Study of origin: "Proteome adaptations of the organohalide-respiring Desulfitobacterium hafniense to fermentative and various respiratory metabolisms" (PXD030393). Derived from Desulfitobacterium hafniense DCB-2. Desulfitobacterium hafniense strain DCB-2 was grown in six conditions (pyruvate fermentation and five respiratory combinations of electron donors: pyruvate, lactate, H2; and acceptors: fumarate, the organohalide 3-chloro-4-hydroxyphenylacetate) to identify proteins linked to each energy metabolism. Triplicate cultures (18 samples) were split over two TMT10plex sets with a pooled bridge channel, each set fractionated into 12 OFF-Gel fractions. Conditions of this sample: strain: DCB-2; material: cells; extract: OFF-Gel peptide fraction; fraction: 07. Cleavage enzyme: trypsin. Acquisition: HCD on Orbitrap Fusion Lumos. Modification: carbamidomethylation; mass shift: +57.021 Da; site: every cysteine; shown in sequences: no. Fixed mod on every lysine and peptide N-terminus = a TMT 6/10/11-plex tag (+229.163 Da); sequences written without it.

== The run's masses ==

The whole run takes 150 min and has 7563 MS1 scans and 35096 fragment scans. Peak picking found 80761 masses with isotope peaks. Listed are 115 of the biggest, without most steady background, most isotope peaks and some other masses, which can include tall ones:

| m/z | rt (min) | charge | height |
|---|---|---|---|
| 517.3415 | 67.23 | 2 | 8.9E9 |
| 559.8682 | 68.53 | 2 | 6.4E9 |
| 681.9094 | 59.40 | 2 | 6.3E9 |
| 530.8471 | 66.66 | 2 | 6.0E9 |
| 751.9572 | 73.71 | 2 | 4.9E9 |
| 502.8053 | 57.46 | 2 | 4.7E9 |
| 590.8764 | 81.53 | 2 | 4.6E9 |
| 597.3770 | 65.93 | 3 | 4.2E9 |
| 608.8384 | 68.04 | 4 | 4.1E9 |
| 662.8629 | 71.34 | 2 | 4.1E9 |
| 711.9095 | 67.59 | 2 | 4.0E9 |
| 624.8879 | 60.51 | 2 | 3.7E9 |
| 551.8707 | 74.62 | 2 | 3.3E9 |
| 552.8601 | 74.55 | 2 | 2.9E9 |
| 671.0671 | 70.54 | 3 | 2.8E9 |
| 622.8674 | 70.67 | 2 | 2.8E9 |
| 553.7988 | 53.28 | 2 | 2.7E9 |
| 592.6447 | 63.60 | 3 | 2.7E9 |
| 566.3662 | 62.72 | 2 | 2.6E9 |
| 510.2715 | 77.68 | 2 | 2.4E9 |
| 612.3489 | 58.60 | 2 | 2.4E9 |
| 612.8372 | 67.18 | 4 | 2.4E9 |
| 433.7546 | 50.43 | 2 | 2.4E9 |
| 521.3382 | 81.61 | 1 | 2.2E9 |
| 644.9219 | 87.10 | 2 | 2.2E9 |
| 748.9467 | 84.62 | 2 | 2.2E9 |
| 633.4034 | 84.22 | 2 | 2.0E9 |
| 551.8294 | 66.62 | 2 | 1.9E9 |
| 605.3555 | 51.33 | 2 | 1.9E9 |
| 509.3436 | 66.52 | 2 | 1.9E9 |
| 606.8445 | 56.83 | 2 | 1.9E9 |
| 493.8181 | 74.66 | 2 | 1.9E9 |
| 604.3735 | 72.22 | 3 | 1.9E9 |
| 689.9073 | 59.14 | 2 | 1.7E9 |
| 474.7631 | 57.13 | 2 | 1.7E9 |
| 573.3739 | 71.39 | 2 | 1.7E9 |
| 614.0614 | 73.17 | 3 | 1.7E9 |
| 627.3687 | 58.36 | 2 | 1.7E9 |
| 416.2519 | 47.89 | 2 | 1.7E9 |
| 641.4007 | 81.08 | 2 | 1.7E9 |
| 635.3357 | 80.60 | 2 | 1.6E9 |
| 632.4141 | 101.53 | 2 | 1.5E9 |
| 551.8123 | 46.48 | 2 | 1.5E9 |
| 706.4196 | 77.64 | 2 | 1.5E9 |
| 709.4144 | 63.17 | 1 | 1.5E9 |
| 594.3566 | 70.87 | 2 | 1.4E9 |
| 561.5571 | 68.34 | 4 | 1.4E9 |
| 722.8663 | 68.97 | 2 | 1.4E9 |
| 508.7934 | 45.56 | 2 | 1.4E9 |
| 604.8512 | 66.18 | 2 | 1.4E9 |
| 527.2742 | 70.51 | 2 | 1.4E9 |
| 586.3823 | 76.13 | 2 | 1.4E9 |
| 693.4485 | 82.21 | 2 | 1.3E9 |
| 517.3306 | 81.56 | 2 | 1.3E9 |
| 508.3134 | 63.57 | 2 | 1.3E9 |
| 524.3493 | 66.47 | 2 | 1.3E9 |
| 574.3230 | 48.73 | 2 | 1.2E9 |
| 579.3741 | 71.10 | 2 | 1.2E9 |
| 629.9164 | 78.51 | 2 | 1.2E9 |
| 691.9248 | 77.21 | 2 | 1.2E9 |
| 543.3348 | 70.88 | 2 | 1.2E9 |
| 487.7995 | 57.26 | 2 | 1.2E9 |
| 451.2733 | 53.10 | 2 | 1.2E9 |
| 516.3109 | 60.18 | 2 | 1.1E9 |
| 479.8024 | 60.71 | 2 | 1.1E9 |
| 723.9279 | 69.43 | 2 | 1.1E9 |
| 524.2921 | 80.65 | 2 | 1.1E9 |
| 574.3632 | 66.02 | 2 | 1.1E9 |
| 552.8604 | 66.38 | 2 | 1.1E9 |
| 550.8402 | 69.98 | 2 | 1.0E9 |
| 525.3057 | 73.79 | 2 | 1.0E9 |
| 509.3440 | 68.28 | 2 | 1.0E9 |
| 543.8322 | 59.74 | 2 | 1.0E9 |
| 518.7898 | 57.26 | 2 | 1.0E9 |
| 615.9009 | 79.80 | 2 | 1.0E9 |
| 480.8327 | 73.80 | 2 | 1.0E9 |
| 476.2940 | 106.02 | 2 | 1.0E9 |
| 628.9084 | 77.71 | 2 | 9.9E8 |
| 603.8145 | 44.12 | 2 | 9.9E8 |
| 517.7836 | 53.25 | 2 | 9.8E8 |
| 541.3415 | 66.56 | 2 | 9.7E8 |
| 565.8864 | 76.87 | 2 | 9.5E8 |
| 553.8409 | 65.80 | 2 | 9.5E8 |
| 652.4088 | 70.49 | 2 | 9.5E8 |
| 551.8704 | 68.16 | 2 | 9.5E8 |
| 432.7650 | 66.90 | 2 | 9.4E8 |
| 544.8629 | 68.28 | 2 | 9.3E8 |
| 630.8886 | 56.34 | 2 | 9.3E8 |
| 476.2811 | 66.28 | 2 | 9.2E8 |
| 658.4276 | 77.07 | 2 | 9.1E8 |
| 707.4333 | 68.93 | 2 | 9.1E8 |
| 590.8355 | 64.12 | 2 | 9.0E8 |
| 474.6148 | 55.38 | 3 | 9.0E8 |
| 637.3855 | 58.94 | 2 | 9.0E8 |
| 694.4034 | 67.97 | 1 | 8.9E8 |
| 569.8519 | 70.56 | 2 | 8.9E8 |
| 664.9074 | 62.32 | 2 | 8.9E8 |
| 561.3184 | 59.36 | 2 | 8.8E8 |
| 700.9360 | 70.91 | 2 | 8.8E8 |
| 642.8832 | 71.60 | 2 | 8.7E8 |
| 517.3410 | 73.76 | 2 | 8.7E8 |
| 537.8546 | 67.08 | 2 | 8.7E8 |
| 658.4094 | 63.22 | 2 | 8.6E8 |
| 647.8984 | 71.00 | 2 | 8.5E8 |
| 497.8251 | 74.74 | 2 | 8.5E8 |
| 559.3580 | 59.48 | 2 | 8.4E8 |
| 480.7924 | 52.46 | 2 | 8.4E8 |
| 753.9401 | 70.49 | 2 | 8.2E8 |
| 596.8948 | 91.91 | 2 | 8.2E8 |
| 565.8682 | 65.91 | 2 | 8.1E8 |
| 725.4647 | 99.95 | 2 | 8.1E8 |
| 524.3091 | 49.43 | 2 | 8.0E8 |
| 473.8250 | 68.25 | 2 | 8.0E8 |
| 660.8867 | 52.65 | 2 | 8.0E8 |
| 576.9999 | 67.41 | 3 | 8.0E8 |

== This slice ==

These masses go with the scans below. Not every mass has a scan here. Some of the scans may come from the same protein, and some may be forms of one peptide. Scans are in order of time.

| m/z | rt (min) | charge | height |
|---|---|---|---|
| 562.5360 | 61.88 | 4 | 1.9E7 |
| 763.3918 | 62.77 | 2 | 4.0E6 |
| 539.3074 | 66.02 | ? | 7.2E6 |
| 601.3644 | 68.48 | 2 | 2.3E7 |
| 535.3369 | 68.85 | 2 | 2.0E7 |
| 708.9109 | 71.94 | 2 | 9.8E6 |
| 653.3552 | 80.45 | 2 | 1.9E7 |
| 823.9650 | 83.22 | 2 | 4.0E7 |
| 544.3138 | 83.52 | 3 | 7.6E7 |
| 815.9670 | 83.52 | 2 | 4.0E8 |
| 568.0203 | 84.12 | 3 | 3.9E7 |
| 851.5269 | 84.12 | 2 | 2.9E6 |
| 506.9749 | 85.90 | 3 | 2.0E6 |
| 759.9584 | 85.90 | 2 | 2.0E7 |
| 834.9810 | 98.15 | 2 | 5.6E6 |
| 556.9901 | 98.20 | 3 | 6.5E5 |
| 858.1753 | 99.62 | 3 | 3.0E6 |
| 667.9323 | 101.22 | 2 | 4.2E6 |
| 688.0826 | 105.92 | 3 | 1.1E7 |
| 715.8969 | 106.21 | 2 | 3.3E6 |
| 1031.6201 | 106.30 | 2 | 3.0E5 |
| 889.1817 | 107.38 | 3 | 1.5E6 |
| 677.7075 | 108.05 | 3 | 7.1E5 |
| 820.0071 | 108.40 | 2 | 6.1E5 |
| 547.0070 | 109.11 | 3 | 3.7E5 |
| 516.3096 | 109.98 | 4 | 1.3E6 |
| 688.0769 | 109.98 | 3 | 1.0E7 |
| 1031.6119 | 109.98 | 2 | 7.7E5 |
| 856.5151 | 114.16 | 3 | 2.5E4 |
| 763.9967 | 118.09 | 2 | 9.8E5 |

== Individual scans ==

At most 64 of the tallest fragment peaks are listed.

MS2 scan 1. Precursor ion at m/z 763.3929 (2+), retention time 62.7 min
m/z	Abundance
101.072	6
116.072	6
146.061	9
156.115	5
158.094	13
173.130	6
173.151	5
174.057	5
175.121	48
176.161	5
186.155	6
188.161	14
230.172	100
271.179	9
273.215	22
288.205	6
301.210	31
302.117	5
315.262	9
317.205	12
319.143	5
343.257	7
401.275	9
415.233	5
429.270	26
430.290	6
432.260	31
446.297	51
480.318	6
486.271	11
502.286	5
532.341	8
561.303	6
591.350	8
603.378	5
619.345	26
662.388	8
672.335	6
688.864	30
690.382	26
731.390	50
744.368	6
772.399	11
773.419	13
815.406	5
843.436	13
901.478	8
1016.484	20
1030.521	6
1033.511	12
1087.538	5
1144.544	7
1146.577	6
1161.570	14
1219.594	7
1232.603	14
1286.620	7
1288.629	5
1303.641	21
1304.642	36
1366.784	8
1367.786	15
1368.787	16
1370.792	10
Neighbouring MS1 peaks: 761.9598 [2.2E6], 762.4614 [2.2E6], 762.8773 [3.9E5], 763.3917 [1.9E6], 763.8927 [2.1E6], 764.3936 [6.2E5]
Potential peptides:
* AQW(+3.99)AM(+15.99)QEGSLR, fairly high
Source protein: MazG-like family (Dhaf_4933, B8G0J1)
Labelled peaks: 175.121 (y1), 288.205 (y2), 432.260 (y4), 561.303 (y5), 301.210 (b1), 429.270 (b2), 619.345 (b3), 690.382 (b4), 158.094 (y1-NH3), 271.179 (y2-NH3), 415.233 (y4-NH3), 672.335 (y6-NH3), 772.399 (y7-CH4SO), 843.436 (y8-CH4SO), 1033.511 (y9-CH4SO), 1161.570 (y10-CH4SO), 773.419 (b5-CH4SO), 901.478 (b6-CH4SO), 1030.521 (b7-CH4SO), 273.215 (a1), 401.275 (a2), 591.350 (a3), 662.388 (a4), 731.390 (parent-CH4SO++), 101.072 (Imm-Q), 230.172 (intact tag)

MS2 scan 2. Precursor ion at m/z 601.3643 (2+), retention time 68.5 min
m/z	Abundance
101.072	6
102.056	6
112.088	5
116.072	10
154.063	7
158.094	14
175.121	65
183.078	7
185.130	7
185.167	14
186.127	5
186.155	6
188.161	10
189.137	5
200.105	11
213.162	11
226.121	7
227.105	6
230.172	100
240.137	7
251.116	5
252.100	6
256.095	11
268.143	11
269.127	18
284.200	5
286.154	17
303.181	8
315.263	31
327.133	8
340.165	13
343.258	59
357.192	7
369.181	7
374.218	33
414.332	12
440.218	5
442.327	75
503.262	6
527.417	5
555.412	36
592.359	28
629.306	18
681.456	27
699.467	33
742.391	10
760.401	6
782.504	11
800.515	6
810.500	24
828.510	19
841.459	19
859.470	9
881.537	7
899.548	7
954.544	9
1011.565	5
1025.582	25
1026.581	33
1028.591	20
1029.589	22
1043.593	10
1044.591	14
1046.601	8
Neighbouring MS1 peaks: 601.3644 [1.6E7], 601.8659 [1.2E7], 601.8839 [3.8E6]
Potential peptides: none found

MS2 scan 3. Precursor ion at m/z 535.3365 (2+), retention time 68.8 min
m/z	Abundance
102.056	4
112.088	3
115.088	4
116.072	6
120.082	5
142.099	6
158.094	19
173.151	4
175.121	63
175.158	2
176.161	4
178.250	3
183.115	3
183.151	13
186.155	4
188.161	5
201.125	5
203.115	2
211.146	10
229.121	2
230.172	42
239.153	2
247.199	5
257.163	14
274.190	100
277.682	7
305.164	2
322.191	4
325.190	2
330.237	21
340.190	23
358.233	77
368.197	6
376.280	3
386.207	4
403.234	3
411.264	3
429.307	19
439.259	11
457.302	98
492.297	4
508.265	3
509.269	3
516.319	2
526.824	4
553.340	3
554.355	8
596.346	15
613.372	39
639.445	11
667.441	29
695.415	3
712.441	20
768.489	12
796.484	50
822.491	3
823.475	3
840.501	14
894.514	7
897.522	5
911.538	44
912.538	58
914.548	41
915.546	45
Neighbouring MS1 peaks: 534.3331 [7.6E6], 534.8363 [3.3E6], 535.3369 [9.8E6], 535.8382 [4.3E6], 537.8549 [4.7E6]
Potential peptides:
* QVPIEVR, high
Source protein: Small ribosomal subunit protein uS7 (rpsG, B8G1W2)
Labelled peaks: 175.121 (y1), 274.190 (y2), 403.234 (y3), 516.319 (y4), 613.372 (y5), 712.441 (y6), 358.233 (b1), 457.302 (b2), 554.355 (b3), 667.441 (b4), 796.484 (b5), 158.094 (y1-NH3), 257.163 (y2-NH3), 386.207 (y3-NH3), 596.346 (y5-NH3), 695.415 (y6-NH3), 330.237 (a1), 429.307 (a2), 639.445 (a4), 768.489 (a5), 526.824 (parent-NH3++), 183.151 (int PI-CO), 201.125 (int EV-CO), 211.146 (int PI), 229.121 (int EV), 340.190 (int PIE), 439.259 (int VPIE), 102.056 (Imm-E), 112.088 (Imm-R-NH3), 230.172 (intact tag)

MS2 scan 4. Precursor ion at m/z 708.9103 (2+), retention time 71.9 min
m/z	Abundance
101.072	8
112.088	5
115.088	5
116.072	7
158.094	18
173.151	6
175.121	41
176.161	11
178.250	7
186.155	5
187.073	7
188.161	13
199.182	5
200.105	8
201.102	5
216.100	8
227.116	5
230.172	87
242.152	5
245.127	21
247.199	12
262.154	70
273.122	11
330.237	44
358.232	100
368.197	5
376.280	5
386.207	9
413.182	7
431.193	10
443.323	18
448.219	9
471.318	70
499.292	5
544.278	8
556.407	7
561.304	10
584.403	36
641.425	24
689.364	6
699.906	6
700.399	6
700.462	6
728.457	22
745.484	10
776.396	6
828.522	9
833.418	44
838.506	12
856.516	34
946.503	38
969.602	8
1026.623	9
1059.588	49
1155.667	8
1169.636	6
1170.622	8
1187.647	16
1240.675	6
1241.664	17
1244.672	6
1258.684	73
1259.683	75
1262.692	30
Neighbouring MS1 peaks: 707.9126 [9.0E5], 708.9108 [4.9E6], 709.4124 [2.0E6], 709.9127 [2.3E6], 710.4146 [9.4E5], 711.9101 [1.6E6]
Potential peptides:
* QLIGSQLGESR, high
Source protein: Transcriptional regulator CtsR (Dhaf_0386, B8G1T0)
Labelled peaks: 175.121 (y1), 262.154 (y2), 448.219 (y4), 561.304 (y5), 689.364 (y6), 776.396 (y7), 833.418 (y8), 946.503 (y9), 1059.588 (y10), 358.232 (b1), 471.318 (b2), 584.403 (b3), 641.425 (b4), 728.457 (b5), 856.516 (b6), 969.602 (b7), 1026.623 (b8), 1155.667 (b9), 158.094 (y1-NH3), 245.127 (y2-NH3), 431.193 (y4-NH3), 544.278 (y5-NH3), 838.506 (b6-H2O), 330.237 (a1), 443.323 (a2), 556.407 (a3), 700.462 (a5), 828.522 (a6), 699.906 (parent-H2O++), 700.399 (parent-NH3++), 187.073 (int GE), 216.100 (int SQ), 242.152 (int QL), 273.122 (int GSQ), 386.207 (int IGSQ), 101.072 (Imm-Q), 112.088 (Imm-R-NH3), 230.172 (intact tag)

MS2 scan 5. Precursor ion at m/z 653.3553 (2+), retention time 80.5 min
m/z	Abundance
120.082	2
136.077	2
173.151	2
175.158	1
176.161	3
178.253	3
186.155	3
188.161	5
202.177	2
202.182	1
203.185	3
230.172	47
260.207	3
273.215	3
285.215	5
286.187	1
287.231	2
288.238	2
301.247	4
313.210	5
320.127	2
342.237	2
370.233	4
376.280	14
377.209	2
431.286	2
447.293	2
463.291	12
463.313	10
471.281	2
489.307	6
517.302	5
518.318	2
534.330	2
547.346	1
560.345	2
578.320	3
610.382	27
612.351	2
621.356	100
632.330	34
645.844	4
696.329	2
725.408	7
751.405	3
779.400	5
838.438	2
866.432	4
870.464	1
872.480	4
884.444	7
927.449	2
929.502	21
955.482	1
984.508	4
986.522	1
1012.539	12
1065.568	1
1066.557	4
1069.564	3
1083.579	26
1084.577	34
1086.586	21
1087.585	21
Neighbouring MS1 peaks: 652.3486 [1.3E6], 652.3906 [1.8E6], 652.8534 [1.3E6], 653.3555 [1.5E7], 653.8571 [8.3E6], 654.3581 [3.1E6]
Potential peptides:
* M(+15.99)GFDFSK, high
Source protein: MazG-like family (Dhaf_4933, B8G0J1)
Labelled peaks: 376.280 (y1), 463.313 (y2), 610.382 (y3), 725.408 (y4), 872.480 (y5), 929.502 (y6), 377.209 (b1), 696.329 (b4), 370.233 (b2-CH4SO), 517.302 (b3-CH4SO), 632.330 (b4-CH4SO), 779.400 (b5-CH4SO), 866.432 (b6-CH4SO), 621.356 (parent-CH4SO++), 120.082 (Imm-F), 230.172 (intact tag)

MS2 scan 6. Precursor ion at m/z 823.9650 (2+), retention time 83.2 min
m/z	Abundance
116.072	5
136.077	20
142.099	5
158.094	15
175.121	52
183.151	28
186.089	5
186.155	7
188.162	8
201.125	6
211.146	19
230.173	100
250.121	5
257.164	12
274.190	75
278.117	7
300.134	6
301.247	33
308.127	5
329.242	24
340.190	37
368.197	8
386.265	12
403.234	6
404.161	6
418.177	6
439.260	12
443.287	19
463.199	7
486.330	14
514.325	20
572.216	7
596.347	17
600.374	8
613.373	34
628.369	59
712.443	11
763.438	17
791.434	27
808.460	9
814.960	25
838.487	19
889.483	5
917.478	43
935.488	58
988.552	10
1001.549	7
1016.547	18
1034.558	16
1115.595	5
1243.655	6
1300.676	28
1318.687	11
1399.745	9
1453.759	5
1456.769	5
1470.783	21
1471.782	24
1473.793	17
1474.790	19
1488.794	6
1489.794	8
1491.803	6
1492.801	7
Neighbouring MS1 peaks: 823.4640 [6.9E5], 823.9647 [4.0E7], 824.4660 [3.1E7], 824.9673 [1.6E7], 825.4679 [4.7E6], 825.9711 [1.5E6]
Potential peptides: no reliable match

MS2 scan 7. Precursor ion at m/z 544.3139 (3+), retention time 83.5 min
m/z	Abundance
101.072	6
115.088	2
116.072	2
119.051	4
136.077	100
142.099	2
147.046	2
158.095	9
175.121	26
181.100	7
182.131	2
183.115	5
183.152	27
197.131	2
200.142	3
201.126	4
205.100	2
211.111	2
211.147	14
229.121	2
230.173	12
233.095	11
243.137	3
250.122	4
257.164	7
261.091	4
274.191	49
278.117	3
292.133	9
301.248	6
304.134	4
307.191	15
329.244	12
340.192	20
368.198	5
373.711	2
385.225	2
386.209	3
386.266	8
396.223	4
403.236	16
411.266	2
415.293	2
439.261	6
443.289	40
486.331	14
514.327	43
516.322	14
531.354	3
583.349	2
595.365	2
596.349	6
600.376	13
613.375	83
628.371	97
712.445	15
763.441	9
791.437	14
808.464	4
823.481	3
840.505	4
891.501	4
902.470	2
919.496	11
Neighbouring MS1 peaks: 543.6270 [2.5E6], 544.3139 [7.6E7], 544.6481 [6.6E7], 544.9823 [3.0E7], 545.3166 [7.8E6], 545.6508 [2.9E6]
Compared with scan 3, this peptide measures about 561.26 Da heavier. Recurring here: that scan's y1, y2, y3, y4, y5 and y6. Shifted by that mass: that scan's b1 to 919.496 (b7 here).
Potential peptides:
* VGGANYQVPIEVR, high
Source protein: Small ribosomal subunit protein uS7 (rpsG, B8G1W2)
Labelled peaks: 175.121 (y1), 274.191 (y2), 403.236 (y3), 516.322 (y4), 613.375 (y5), 307.191 (y5++), 712.445 (y6), 840.505 (y7), 329.244 (b1), 386.266 (b2), 443.289 (b3), 514.327 (b4), 628.371 (b5), 791.437 (b6), 919.496 (b7), 158.095 (y1-NH3), 257.164 (y2-NH3), 385.225 (y3-H2O), 386.209 (y3-NH3), 595.365 (y5-H2O), 596.349 (y5-NH3), 823.481 (y7-NH3), 902.470 (b7-NH3), 301.248 (a1), 415.293 (a3), 486.331 (a4), 600.376 (a5), 763.441 (a6), 891.501 (a7), 183.152 (int PI-CO), 197.131 (int VP), 201.126 (int EV-CO), 211.111 (int EV-H2O), 211.147 (int PI), 229.121 (int EV), 243.137 (int IE), 250.122 (int NY-CO), 278.117 (int NY), 292.133 (int YQ), 340.192 (int PIE), 439.261 (int VPIE), 101.072 (Imm-Q), 136.077 (Imm-Y), 230.173 (intact tag)

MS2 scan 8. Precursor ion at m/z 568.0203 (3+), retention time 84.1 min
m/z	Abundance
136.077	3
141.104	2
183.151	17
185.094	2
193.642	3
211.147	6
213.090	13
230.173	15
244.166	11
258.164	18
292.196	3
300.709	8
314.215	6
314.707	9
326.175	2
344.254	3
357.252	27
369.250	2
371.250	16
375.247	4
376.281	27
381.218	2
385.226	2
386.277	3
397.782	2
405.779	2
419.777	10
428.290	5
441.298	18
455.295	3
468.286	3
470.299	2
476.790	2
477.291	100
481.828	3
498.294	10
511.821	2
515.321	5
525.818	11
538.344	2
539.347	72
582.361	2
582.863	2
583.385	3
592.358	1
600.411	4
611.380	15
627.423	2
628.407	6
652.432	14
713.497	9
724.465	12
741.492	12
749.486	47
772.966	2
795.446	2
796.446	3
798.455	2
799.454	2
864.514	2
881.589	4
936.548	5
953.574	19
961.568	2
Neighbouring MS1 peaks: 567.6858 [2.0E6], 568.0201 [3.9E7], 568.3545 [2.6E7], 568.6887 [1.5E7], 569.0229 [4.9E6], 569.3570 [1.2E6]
Potential peptides:
* REILPDPIYK, high
Source protein: Small ribosomal subunit protein uS7 (rpsG, B8G1W2)
Labelled peaks: 376.281 (y1), 539.347 (y2), 652.432 (y3), 749.486 (y4), 375.247 (y4++), 864.514 (y5), 961.568 (y6), 386.277 (b1), 193.642 (b1++), 515.321 (b2), 258.164 (b2++), 628.407 (b3), 314.707 (b3++), 741.492 (b4), 371.250 (b4++), 419.777 (b5++), 953.574 (b6), 477.291 (b6++), 525.818 (b7++), 582.361 (b8++), 498.294 (b2-NH3), 611.380 (b3-NH3), 724.465 (b4-NH3), 936.548 (b6-NH3), 468.286 (b6-H2O++), 600.411 (a3), 713.497 (a4), 183.151 (int LP-CO), 185.094 (int PD-CO), 211.147 (int LP), 213.090 (int PD), 326.175 (int LPD), 136.077 (Imm-Y), 230.173 (intact tag), 582.863 (b8++ iso1)

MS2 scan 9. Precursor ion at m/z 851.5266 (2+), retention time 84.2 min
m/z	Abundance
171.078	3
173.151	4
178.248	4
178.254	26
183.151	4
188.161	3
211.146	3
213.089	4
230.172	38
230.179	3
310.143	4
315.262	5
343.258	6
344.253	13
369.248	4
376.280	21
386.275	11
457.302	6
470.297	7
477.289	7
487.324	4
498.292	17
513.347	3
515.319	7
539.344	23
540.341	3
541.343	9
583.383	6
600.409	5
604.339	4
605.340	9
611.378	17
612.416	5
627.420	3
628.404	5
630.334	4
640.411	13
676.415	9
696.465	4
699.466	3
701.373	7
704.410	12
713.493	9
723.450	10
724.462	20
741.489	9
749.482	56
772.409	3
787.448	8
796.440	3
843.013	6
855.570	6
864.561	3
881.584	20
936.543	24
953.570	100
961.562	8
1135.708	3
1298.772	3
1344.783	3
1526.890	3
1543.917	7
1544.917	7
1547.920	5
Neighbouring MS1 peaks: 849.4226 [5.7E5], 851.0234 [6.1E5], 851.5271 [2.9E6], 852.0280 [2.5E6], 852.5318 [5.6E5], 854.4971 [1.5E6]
The same neutral mass as scan 8, at another charge and at about the same time. Recurring here: scan 8's b3, b4, b6, b6++, y1, y2, y4 and y6.
Potential peptides:
* REILPDPIYK, high
Source protein: Small ribosomal subunit protein uS7 (rpsG, B8G1W2)
Labelled peaks: 376.280 (y1), 539.344 (y2), 749.482 (y4), 961.562 (y6), 386.275 (b1), 515.319 (b2), 628.404 (b3), 741.489 (b4), 953.570 (b6), 477.289 (b6++), 1298.772 (y9-H2O), 498.292 (b2-NH3), 611.378 (b3-NH3), 724.462 (b4-NH3), 936.543 (b6-NH3), 487.324 (a2), 600.409 (a3), 713.493 (a4), 843.013 (parent-NH3++), 183.151 (int LP-CO), 211.146 (int LP), 213.089 (int PD), 310.143 (int PDP), 230.172 (intact tag)

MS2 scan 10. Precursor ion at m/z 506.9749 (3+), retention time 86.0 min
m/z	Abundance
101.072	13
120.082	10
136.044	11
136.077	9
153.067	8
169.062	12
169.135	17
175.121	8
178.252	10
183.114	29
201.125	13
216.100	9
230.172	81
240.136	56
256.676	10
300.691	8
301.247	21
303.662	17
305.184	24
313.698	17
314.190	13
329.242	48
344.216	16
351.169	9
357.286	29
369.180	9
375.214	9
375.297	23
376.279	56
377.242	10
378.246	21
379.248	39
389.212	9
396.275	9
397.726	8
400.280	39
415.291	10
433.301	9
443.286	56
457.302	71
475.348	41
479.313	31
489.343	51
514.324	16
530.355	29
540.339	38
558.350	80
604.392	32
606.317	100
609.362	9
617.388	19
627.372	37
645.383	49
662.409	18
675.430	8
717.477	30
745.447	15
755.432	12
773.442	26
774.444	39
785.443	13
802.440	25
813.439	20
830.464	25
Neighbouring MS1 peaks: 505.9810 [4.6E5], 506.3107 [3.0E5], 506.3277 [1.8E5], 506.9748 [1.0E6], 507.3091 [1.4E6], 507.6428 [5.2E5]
Potential peptides:
* NVM(+31.99)PVLEVK, fairly high
Source protein: Small ribosomal subunit protein uS7 (rpsG, B8G1W2)
Labelled peaks: 376.279 (y1), 475.348 (y2), 604.392 (y3), 717.477 (y4), 457.302 (y6++), 344.216 (b1), 443.286 (b2), 606.317 (b3), 802.440 (b5), 415.291 (a2), 774.444 (a5), 230.172 (intact tag)

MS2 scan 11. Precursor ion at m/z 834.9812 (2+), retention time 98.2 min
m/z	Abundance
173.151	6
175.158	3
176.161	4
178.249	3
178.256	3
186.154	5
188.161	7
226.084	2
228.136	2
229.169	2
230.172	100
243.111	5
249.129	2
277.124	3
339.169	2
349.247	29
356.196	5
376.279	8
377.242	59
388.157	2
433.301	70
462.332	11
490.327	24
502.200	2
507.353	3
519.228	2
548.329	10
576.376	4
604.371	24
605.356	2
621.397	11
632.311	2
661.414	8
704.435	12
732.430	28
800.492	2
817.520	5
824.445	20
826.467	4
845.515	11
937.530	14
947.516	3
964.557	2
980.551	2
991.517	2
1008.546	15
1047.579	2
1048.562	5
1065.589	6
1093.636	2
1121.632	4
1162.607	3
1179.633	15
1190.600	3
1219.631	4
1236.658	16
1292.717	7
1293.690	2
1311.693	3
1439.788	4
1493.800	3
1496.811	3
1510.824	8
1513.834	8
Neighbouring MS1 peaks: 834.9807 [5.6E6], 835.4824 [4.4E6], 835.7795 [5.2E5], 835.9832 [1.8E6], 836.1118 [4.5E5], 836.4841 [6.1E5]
Potential peptides:
* FINQIM(+31.99)LDGK, fairly high
Source protein: Small ribosomal subunit protein uS7 (rpsG, B8G1W2)
Labelled peaks: 376.279 (y1), 433.301 (y2), 548.329 (y3), 661.414 (y4), 824.445 (y5), 937.530 (y6), 1065.589 (y7), 1179.633 (y8), 1292.717 (y9), 377.242 (b1), 490.327 (b2), 604.371 (b3), 732.430 (b4), 845.515 (b5), 1008.546 (b6), 1121.632 (b7), 1236.658 (b8), 1293.690 (b9), 1047.579 (y7-H2O), 1048.562 (y7-NH3), 1162.607 (y8-NH3), 991.517 (b6-NH3), 1219.631 (b8-NH3), 349.247 (a1), 462.332 (a2), 576.376 (a3), 704.435 (a4), 817.520 (a5), 980.551 (a6), 1093.636 (a7), 826.467 (parent-NH3++), 228.136 (int IN), 243.111 (int NQ), 249.129 (int IM(+31.99)-CO), 277.124 (int IM(+31.99)), 356.196 (int INQ), 519.228 (int NQIM(+31.99)), 230.172 (intact tag)

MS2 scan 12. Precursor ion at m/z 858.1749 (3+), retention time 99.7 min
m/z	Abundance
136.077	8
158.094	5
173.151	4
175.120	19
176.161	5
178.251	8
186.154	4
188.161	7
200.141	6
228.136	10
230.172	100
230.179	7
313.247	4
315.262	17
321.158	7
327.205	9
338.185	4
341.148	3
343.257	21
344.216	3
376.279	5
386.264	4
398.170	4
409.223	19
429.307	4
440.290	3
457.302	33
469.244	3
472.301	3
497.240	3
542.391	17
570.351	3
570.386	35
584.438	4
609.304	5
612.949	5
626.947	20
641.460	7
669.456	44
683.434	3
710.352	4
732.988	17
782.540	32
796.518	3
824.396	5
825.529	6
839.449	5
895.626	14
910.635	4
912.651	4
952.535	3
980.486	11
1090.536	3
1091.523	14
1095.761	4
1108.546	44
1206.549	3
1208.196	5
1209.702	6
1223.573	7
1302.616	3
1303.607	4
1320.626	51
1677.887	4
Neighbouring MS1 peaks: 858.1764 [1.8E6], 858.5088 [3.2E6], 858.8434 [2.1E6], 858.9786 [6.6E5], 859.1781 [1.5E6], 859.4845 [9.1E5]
Potential peptides:
* INLVLIKPDQGVNTAEAYR, high
Source protein: 4-diphosphocytidyl-2-C-methyl-D-erythritol kinase (ispE, B8FY51)
Labelled peaks: 175.120 (y1), 338.185 (y2), 409.223 (y3), 609.304 (y5), 710.352 (y6), 824.396 (y7), 980.486 (y9), 1108.546 (y10), 1223.573 (y11), 1320.626 (y12), 1677.887 (y13), 839.449 (y13++), 952.535 (y15++), 343.257 (b1), 457.302 (b2), 570.386 (b3), 669.456 (b4), 782.540 (b5), 895.626 (b6), 626.947 (b7++), 732.988 (b9++), 825.529 (b11++), 158.094 (y1-NH3), 321.158 (y2-NH3), 1090.536 (y10-H2O), 1091.523 (y10-NH3), 1206.549 (y11-NH3), 1302.616 (y12-H2O), 1303.607 (y12-NH3), 315.262 (a1), 429.307 (a2), 542.391 (a3), 641.460 (a4), 200.141 (int NL-CO), 228.136 (int NL), 327.205 (int NLV), 341.148 (int PDQ), 398.170 (int PDQG), 440.290 (int NLVL), 497.240 (int PDQGV), 570.351 (int KPD), 584.438 (int LIK), 683.434 (int IKPD), 136.077 (Imm-Y), 230.172 (intact tag)

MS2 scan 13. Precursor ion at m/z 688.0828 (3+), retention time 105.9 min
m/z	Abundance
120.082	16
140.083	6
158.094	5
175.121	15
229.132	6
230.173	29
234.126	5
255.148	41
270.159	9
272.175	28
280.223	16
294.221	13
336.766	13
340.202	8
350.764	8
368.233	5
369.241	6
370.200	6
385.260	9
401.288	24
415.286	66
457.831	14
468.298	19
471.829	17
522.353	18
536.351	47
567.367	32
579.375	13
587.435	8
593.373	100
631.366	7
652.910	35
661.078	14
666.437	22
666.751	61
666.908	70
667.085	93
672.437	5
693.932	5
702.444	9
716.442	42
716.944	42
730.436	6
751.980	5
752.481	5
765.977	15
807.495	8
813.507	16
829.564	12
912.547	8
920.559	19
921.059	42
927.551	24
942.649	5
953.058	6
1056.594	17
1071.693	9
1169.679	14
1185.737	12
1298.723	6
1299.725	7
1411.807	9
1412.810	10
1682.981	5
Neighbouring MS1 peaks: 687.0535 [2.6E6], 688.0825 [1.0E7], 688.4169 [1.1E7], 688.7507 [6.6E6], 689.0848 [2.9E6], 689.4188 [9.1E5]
Potential peptides:
* KLELENFVVM(+15.99)IPR, high
Source protein: Transcriptional regulator, GntR family (Dhaf_0088, B8FY52)
Labelled peaks: 175.121 (y1), 272.175 (y2), 385.260 (y3), 631.366 (y5), 730.436 (y6), 587.435 (b1), 294.221 (b1++), 350.764 (b2++), 829.564 (b3), 415.286 (b3++), 942.649 (b4), 471.829 (b4++), 1071.693 (b5), 536.351 (b5++), 1185.737 (b6), 593.373 (b6++), 666.908 (b7++), 716.442 (b8++), 765.977 (b9++), 158.094 (y1-NH3), 255.148 (y2-NH3), 368.233 (y3-NH3), 468.298 (y4-CH4SO), 567.367 (y5-CH4SO), 666.437 (y6-CH4SO), 813.507 (y7-CH4SO), 927.551 (y8-CH4SO), 1056.594 (y9-CH4SO), 1169.679 (y10-CH4SO), 1298.723 (y11-CH4SO), 1411.807 (y12-CH4SO), 666.751 (parent-CH4SO+++), 120.082 (Imm-F), 230.173 (intact tag), 667.085 (parent-CH4SO+++ iso1), 716.944 (b8++ iso1), 1299.725 (y11-CH4SO iso1), 1412.810 (y12-CH4SO iso1)

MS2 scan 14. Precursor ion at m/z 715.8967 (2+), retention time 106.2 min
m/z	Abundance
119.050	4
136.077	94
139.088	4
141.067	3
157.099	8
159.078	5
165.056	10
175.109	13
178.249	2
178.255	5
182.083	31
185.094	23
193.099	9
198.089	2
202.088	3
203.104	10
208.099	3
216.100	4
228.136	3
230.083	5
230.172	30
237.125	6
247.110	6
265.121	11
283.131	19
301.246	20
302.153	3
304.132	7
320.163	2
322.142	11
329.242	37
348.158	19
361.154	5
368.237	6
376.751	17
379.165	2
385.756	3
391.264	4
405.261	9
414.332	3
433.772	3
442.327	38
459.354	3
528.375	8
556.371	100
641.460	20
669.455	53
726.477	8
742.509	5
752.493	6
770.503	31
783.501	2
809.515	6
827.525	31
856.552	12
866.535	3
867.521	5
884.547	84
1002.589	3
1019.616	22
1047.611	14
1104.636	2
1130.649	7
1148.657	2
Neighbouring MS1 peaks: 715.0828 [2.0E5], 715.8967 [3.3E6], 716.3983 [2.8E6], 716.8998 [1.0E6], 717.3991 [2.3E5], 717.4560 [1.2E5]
Potential peptides:
* VLNLTGGYTTY, high
Source protein: FAD-dependent pyridine nucleotide-disulphide oxidoreductase (Dhaf_1505, B8FP32)
Labelled peaks: 182.083 (y1), 283.131 (y2), 329.242 (b1), 442.327 (b2), 556.371 (b3), 669.455 (b4), 770.503 (b5), 827.525 (b6), 884.547 (b7), 1047.611 (b8), 1148.657 (b9), 265.121 (y2-H2O), 752.493 (b5-H2O), 809.515 (b6-H2O), 866.535 (b7-H2O), 867.521 (b7-NH3), 1130.649 (b9-H2O), 301.246 (a1), 414.332 (a2), 528.375 (a3), 641.460 (a4), 742.509 (a5), 856.552 (a7), 1019.616 (a8), 141.067 (int TG-H2O), 159.078 (int TG), 175.109 (int TT-CO), 185.094 (int TT-H2O), 198.089 (int TGG-H2O), 203.104 (int TT), 216.100 (int TGG), 228.136 (int LN), 304.132 (int GYT-H2O), 322.142 (int GYT), 379.165 (int TGGY), 136.077 (Imm-Y), 230.172 (intact tag)

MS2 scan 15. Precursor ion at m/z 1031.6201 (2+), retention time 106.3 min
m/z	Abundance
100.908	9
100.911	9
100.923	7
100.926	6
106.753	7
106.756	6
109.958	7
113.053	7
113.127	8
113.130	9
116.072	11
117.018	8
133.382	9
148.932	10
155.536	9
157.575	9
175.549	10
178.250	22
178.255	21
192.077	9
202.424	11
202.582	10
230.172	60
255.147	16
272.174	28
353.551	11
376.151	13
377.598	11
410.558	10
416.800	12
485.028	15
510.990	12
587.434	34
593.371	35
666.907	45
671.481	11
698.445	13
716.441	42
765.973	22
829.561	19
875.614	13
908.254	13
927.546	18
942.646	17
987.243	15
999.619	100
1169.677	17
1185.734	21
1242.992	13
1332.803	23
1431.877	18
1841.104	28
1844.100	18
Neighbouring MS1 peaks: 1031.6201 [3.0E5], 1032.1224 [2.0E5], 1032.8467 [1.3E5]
The same neutral mass as scan 13, at another charge and at about the same time. Shared peaks include scan 13's b3, b4, b6, b6++, b7++, b8++, b9++ and y2.
Potential peptides:
* KLELENFVVM(+15.99)IPR, high
Source protein: Transcriptional regulator, GntR family (Dhaf_0088, B8FY52)
Labelled peaks: 272.174 (y2), 587.434 (b1), 829.561 (b3), 942.646 (b4), 1185.734 (b6), 593.371 (b6++), 1332.803 (b7), 666.907 (b7++), 1431.877 (b8), 716.441 (b8++), 765.973 (b9++), 255.147 (y2-NH3), 927.546 (y8-CH4SO), 1169.677 (y10-CH4SO), 999.619 (parent-CH4SO++), 230.172 (intact tag)

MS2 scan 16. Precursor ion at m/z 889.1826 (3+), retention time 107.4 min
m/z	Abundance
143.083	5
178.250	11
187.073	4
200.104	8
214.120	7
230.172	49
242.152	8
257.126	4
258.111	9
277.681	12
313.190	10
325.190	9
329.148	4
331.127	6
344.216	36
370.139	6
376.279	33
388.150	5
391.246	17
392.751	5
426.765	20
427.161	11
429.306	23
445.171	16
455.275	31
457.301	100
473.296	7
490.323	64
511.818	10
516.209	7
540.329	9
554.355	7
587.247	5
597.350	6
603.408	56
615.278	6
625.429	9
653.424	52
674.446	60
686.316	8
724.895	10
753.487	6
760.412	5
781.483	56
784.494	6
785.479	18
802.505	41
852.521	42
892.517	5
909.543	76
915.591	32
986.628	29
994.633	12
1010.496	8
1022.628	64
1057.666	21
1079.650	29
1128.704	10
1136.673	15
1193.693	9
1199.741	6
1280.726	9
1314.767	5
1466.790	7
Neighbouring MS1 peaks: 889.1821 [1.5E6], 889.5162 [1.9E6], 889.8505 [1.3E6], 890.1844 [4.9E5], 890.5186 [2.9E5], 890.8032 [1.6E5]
Potential peptides:
* NIPVQAGLGGGSADAAAALQALNK, high
Source protein: 4-diphosphocytidyl-2-C-methyl-D-erythritol kinase (ispE, B8FY51)
Labelled peaks: 376.279 (y1), 490.323 (y2), 603.408 (y3), 674.446 (y4), 802.505 (y5), 915.591 (y6), 986.628 (y7), 1057.666 (y8), 1128.704 (y9), 1199.741 (y10), 1314.767 (y11), 344.216 (b1), 457.301 (b2), 554.355 (b3), 653.424 (b4), 781.483 (b5), 852.521 (b6), 909.543 (b7), 1022.628 (b8), 1079.650 (b9), 1136.673 (b10), 1193.693 (b11), 1280.726 (b12), 1466.790 (b14), 473.296 (y2-NH3), 785.479 (y5-NH3), 892.517 (b7-NH3), 429.306 (a2), 625.429 (a4), 753.487 (a5), 994.633 (a8), 143.083 (int AA), 187.073 (int AD), 200.104 (int QA), 214.120 (int AAA), 242.152 (int LQ), 257.126 (int QAG), 258.111 (int ADA), 313.190 (int ALQ), 325.190 (int PVQ), 329.148 (int ADAA), 331.127 (int GSAD), 230.172 (intact tag)

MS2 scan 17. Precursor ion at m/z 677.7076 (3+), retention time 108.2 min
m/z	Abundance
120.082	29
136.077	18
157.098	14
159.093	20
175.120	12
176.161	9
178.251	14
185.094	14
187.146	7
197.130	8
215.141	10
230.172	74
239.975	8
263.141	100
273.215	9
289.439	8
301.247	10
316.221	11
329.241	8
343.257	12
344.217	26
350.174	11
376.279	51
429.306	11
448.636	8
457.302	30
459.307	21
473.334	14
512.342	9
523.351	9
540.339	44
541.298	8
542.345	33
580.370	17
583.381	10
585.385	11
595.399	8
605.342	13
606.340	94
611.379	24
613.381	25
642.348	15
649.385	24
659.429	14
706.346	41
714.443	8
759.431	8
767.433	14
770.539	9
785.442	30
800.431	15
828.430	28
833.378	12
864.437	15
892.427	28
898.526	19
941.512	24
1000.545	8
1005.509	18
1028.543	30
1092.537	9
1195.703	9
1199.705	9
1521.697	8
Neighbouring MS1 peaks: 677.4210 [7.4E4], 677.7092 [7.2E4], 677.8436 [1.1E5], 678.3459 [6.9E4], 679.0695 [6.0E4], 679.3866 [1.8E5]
Potential peptides: unassigned

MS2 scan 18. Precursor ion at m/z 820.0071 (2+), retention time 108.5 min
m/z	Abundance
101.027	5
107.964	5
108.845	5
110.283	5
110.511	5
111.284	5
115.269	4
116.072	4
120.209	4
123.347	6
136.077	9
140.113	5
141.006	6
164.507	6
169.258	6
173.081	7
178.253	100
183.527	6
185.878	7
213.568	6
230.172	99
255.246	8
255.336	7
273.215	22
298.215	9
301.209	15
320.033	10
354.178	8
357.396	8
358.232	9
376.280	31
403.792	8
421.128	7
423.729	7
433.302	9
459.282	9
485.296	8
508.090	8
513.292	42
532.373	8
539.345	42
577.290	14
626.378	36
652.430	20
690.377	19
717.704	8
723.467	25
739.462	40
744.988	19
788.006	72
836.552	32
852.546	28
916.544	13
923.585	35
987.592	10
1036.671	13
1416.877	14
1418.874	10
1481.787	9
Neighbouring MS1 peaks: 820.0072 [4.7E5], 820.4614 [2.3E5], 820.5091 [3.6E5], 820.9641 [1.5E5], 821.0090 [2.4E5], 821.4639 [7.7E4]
Potential peptides:
* AM(+15.99)EIILAIYK, high
Source protein: Oxidoreductase domain protein (Dhaf_4503, B8FWK6)
Labelled peaks: 376.280 (y1), 539.345 (y2), 652.430 (y3), 723.467 (y4), 836.552 (y5), 301.209 (b1), 577.290 (b3), 690.377 (b4), 916.544 (b6), 987.592 (b7), 513.292 (b3-CH4SO), 626.378 (b4-CH4SO), 739.462 (b5-CH4SO), 852.546 (b6-CH4SO), 923.585 (b7-CH4SO), 1036.671 (b8-CH4SO), 273.215 (a1), 788.006 (parent-CH4SO++), 298.215 (int ILA), 136.077 (Imm-Y), 230.172 (intact tag)

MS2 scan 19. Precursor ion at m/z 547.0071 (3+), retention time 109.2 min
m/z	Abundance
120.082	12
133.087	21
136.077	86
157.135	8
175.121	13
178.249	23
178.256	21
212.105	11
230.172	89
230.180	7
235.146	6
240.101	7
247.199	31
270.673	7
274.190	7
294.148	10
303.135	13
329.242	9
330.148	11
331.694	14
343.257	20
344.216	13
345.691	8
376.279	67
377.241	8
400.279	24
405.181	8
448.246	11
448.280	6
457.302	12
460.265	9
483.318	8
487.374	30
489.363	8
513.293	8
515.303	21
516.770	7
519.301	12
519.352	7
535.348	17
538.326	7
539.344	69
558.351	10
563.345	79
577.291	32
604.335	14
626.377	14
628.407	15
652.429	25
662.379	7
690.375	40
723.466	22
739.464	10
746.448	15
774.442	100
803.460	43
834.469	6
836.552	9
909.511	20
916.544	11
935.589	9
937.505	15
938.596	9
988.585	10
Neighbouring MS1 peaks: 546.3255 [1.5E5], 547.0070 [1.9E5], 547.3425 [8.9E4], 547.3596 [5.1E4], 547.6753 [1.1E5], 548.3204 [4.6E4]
The same neutral mass as scan 18, in a different charge state. Recurring here: that scan's b3, b4, b6, y1, y2, y3, y4 and y5.
Potential peptides:
* AM(+15.99)EIILAIYK, high
Source protein: Oxidoreductase domain protein (Dhaf_4503, B8FWK6)
Labelled peaks: 376.279 (y1), 539.344 (y2), 652.429 (y3), 723.466 (y4), 836.552 (y5), 448.246 (b2), 577.291 (b3), 690.375 (b4), 803.460 (b5), 916.544 (b6), 513.293 (b3-CH4SO), 626.377 (b4-CH4SO), 739.464 (b5-CH4SO), 662.379 (a4), 136.077 (Imm-Y), 230.172 (intact tag)

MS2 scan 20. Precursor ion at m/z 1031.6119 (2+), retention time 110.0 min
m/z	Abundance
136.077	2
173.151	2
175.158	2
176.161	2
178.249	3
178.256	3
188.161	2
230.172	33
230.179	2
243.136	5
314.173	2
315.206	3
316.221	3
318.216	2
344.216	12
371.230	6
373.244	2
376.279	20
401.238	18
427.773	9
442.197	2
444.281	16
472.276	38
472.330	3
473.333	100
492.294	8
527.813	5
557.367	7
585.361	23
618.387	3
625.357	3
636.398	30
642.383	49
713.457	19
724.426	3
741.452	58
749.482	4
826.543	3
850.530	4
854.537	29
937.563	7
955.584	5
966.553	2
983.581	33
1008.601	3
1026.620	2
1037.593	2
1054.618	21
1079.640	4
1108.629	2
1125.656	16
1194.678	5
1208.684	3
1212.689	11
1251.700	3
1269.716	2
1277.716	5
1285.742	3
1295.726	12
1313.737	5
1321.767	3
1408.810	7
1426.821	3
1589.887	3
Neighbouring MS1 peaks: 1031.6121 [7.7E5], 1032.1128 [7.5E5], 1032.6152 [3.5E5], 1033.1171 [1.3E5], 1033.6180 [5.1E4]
Potential peptides:
* NGALGVIEAASTIYPK, high
Source protein: Oxidoreductase domain protein (Dhaf_4503, B8FWK6)
Labelled peaks: 376.279 (y1), 473.333 (y2), 636.398 (y3), 749.482 (y4), 850.530 (y5), 937.563 (y6), 1008.601 (y7), 1079.640 (y8), 1208.684 (y9), 1321.767 (y10), 344.216 (b1), 401.238 (b2), 472.276 (b3), 585.361 (b4), 642.383 (b5), 741.452 (b6), 854.537 (b7), 983.581 (b8), 1054.618 (b9), 1125.656 (b10), 1212.689 (b11), 1313.737 (b12), 1426.821 (b13), 1589.887 (b14), 618.387 (y3-H2O), 625.357 (b5-NH3), 724.426 (b6-NH3), 966.553 (b8-NH3), 1037.593 (b9-NH3), 1108.629 (b10-NH3), 1194.678 (b11-H2O), 1295.726 (b12-H2O), 1408.810 (b13-H2O), 316.221 (a1), 373.244 (a2), 444.281 (a3), 557.367 (a4), 713.457 (a6), 826.543 (a7), 955.584 (a8), 1026.620 (a9), 1285.742 (a12), 243.136 (int IE), 314.173 (int IEA), 136.077 (Imm-Y), 230.172 (intact tag)

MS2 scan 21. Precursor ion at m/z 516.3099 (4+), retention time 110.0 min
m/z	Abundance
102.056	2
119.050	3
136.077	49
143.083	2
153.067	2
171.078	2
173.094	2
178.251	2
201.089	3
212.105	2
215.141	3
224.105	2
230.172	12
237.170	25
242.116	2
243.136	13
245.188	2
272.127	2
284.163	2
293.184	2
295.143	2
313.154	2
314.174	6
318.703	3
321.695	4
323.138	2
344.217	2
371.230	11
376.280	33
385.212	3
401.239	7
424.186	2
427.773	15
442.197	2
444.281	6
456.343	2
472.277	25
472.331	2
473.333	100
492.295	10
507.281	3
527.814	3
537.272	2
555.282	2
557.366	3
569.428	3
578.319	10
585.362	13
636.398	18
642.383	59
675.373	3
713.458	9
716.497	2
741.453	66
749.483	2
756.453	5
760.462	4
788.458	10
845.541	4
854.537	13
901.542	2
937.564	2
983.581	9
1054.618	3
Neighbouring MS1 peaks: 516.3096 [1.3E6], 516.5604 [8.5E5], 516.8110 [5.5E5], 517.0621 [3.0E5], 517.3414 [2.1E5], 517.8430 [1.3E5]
The same neutral mass as scan 20, at another charge and at about the same time. Shared peaks include that scan's b7, b8, b9, y1, y2, y3, y4 and y6.
Potential peptides:
* NGALGVIEAASTIYPK, high
Source protein: Oxidoreductase domain protein (Dhaf_4503, B8FWK6)
Labelled peaks: 376.280 (y1), 473.333 (y2), 237.170 (y2++), 636.398 (y3), 318.703 (y3++), 749.483 (y4), 937.564 (y6), 344.217 (b1), 401.239 (b2), 472.277 (b3), 585.362 (b4), 642.383 (b5), 741.453 (b6), 854.537 (b7), 983.581 (b8), 1054.618 (b9), 444.281 (a3), 557.366 (a4), 713.458 (a6), 143.083 (int AA), 173.094 (int EA-CO), 201.089 (int EA), 215.141 (int TI), 243.136 (int IE), 272.127 (int EAA), 314.174 (int IEA), 385.212 (int IEAA), 102.056 (Imm-E), 136.077 (Imm-Y), 230.172 (intact tag)

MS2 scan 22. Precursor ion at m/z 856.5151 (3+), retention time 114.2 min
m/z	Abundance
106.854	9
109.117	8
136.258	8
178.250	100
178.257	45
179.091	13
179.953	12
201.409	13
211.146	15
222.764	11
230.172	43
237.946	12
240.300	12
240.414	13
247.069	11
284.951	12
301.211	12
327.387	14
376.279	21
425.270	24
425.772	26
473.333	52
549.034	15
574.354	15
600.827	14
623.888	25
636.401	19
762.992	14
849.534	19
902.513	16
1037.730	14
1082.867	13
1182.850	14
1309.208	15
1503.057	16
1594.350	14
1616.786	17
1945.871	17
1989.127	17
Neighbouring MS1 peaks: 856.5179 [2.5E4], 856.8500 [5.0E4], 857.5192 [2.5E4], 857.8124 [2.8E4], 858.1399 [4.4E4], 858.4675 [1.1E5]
Against scan 21, this peptide measures about 505.31 Da heavier. Recurring here: scan 21's y1, y2 and y3. Moved by the same mass: scan 21's b1 to 849.534 (b3 here).
Potential peptides:
* FKN(+0.98)GALGVIEAASTIYPK, fairly high
Source protein: Oxidoreductase domain protein (Dhaf_4503, B8FWK6)
Labelled peaks: 376.279 (y1), 473.333 (y2), 636.401 (y3), 425.772 (y5++), 849.534 (b3), 425.270 (b3++), 574.354 (b7++), 623.888 (b8++), 230.172 (intact tag)

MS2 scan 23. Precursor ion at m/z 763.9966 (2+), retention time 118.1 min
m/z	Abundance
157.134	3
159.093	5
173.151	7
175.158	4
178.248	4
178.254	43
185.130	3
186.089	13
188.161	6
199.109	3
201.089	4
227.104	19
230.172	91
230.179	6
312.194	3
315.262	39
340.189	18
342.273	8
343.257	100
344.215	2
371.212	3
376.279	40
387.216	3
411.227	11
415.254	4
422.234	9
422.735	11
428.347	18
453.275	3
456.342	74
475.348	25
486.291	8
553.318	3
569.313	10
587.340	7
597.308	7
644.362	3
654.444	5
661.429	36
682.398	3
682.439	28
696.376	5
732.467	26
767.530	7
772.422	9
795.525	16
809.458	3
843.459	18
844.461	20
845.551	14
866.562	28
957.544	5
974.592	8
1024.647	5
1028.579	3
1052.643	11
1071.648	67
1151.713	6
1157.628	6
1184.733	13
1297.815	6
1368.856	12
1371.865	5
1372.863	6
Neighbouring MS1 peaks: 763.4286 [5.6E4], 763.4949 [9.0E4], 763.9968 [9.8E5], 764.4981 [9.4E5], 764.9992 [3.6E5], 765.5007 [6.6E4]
Potential peptides:
* LLPEIAWVK, high
Source protein: 4-diphosphocytidyl-2-C-methyl-D-erythritol kinase (ispE, B8FY51)
Labelled peaks: 376.279 (y1), 475.348 (y2), 661.429 (y3), 732.467 (y4), 845.551 (y5), 974.592 (y6), 1071.648 (y7), 1184.733 (y8), 343.257 (b1), 456.342 (b2), 682.439 (b4), 795.525 (b5), 866.562 (b6), 1052.643 (b7), 1151.713 (b8), 315.262 (a1), 428.347 (a2), 654.444 (a4), 767.530 (a5), 1024.647 (a7), 157.134 (int IA-CO), 185.130 (int IA), 199.109 (int PE-CO), 227.104 (int PE), 340.189 (int LPE), 371.212 (int IAW), 411.227 (int PEIA), 453.275 (int LPEI), 597.308 (int PEIAW), 696.376 (int PEIAWV), 159.093 (Imm-W), 230.172 (intact tag)

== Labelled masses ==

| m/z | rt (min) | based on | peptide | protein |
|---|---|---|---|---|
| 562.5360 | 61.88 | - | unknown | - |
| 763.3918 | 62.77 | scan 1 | AQW(+3.99)AM(+15.99)QEGSLR | MazG-like family (B8G0J1) |
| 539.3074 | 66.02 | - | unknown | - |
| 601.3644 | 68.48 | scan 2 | unknown | - |
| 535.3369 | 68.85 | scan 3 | QVPIEVR | rpsG |
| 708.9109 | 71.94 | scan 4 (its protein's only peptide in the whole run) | QLIGSQLGESR | Transcriptional regulator CtsR (B8G1T0) (rests on one peptide) |
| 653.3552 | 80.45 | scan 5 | M(+15.99)GFDFSK | MazG-like family (B8G0J1) |
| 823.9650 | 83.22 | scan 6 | unknown | - |
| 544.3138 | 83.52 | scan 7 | VGGANYQVPIEVR | rpsG |
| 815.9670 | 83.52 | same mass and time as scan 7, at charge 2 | VGGANYQVPIEVR | rpsG |
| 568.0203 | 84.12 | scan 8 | REILPDPIYK | rpsG |
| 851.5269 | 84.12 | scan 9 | REILPDPIYK | rpsG |
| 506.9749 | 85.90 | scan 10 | NVM(+31.99)PVLEVK | rpsG |
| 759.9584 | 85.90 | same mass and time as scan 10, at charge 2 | NVM(+31.99)PVLEVK | rpsG |
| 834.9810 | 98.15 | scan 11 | FINQIM(+31.99)LDGK | rpsG |
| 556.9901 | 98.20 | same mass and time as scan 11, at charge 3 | FINQIM(+31.99)LDGK | rpsG |
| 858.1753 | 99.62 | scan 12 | INLVLIKPDQGVNTAEAYR | ispE |
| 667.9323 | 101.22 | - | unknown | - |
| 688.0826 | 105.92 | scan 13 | KLELENFVVM(+15.99)IPR | Transcriptional regulator, GntR family (B8FY52) |
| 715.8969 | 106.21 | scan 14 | VLNLTGGYTTY | FAD-dependent pyridine nucleotide-disulphide oxidoreductase (B8FP32) |
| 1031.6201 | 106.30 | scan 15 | KLELENFVVM(+15.99)IPR | Transcriptional regulator, GntR family (B8FY52) |
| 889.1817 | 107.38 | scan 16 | NIPVQAGLGGGSADAAAALQALNK | ispE |
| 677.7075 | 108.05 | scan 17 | unknown | - |
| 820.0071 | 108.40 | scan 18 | AM(+15.99)EIILAIYK | Oxidoreductase domain protein (B8FWK6) |
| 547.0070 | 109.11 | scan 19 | AM(+15.99)EIILAIYK | Oxidoreductase domain protein (B8FWK6) |
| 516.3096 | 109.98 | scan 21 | NGALGVIEAASTIYPK | Oxidoreductase domain protein (B8FWK6) |
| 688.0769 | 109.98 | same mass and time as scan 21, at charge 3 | NGALGVIEAASTIYPK | Oxidoreductase domain protein (B8FWK6) |
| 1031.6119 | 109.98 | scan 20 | NGALGVIEAASTIYPK | Oxidoreductase domain protein (B8FWK6) |
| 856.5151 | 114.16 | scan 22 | FKN(+0.98)GALGVIEAASTIYPK | Oxidoreductase domain protein (B8FWK6) |
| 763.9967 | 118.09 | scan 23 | LLPEIAWVK | ispE |

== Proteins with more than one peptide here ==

- Scans 1 and 5: 2 peptides of MazG-like family (Dhaf_4933, B8G0J1). These scans cover residues 23-33 and 57-63 of its 101 residues.
- Scans 3, 7, 8, 9, 10 and 11: 5 peptides of Small ribosomal subunit protein uS7 (rpsG, B8G1W2). These scans cover residues 10-19, 26-35, 68-76 and 80-92 of its 156 residues.
- Scans 12, 16 and 23: 3 peptides of 4-diphosphocytidyl-2-C-methyl-D-erythritol kinase (ispE, B8FY51). These scans cover residues 91-114, 163-181 and 224-232 of its 290 residues.
- Scans 18, 19, 20, 21 and 22: 3 peptides of Oxidoreductase domain protein (Dhaf_4503, B8FWK6). These scans cover residues 222-239 and 322-331 of its 345 residues.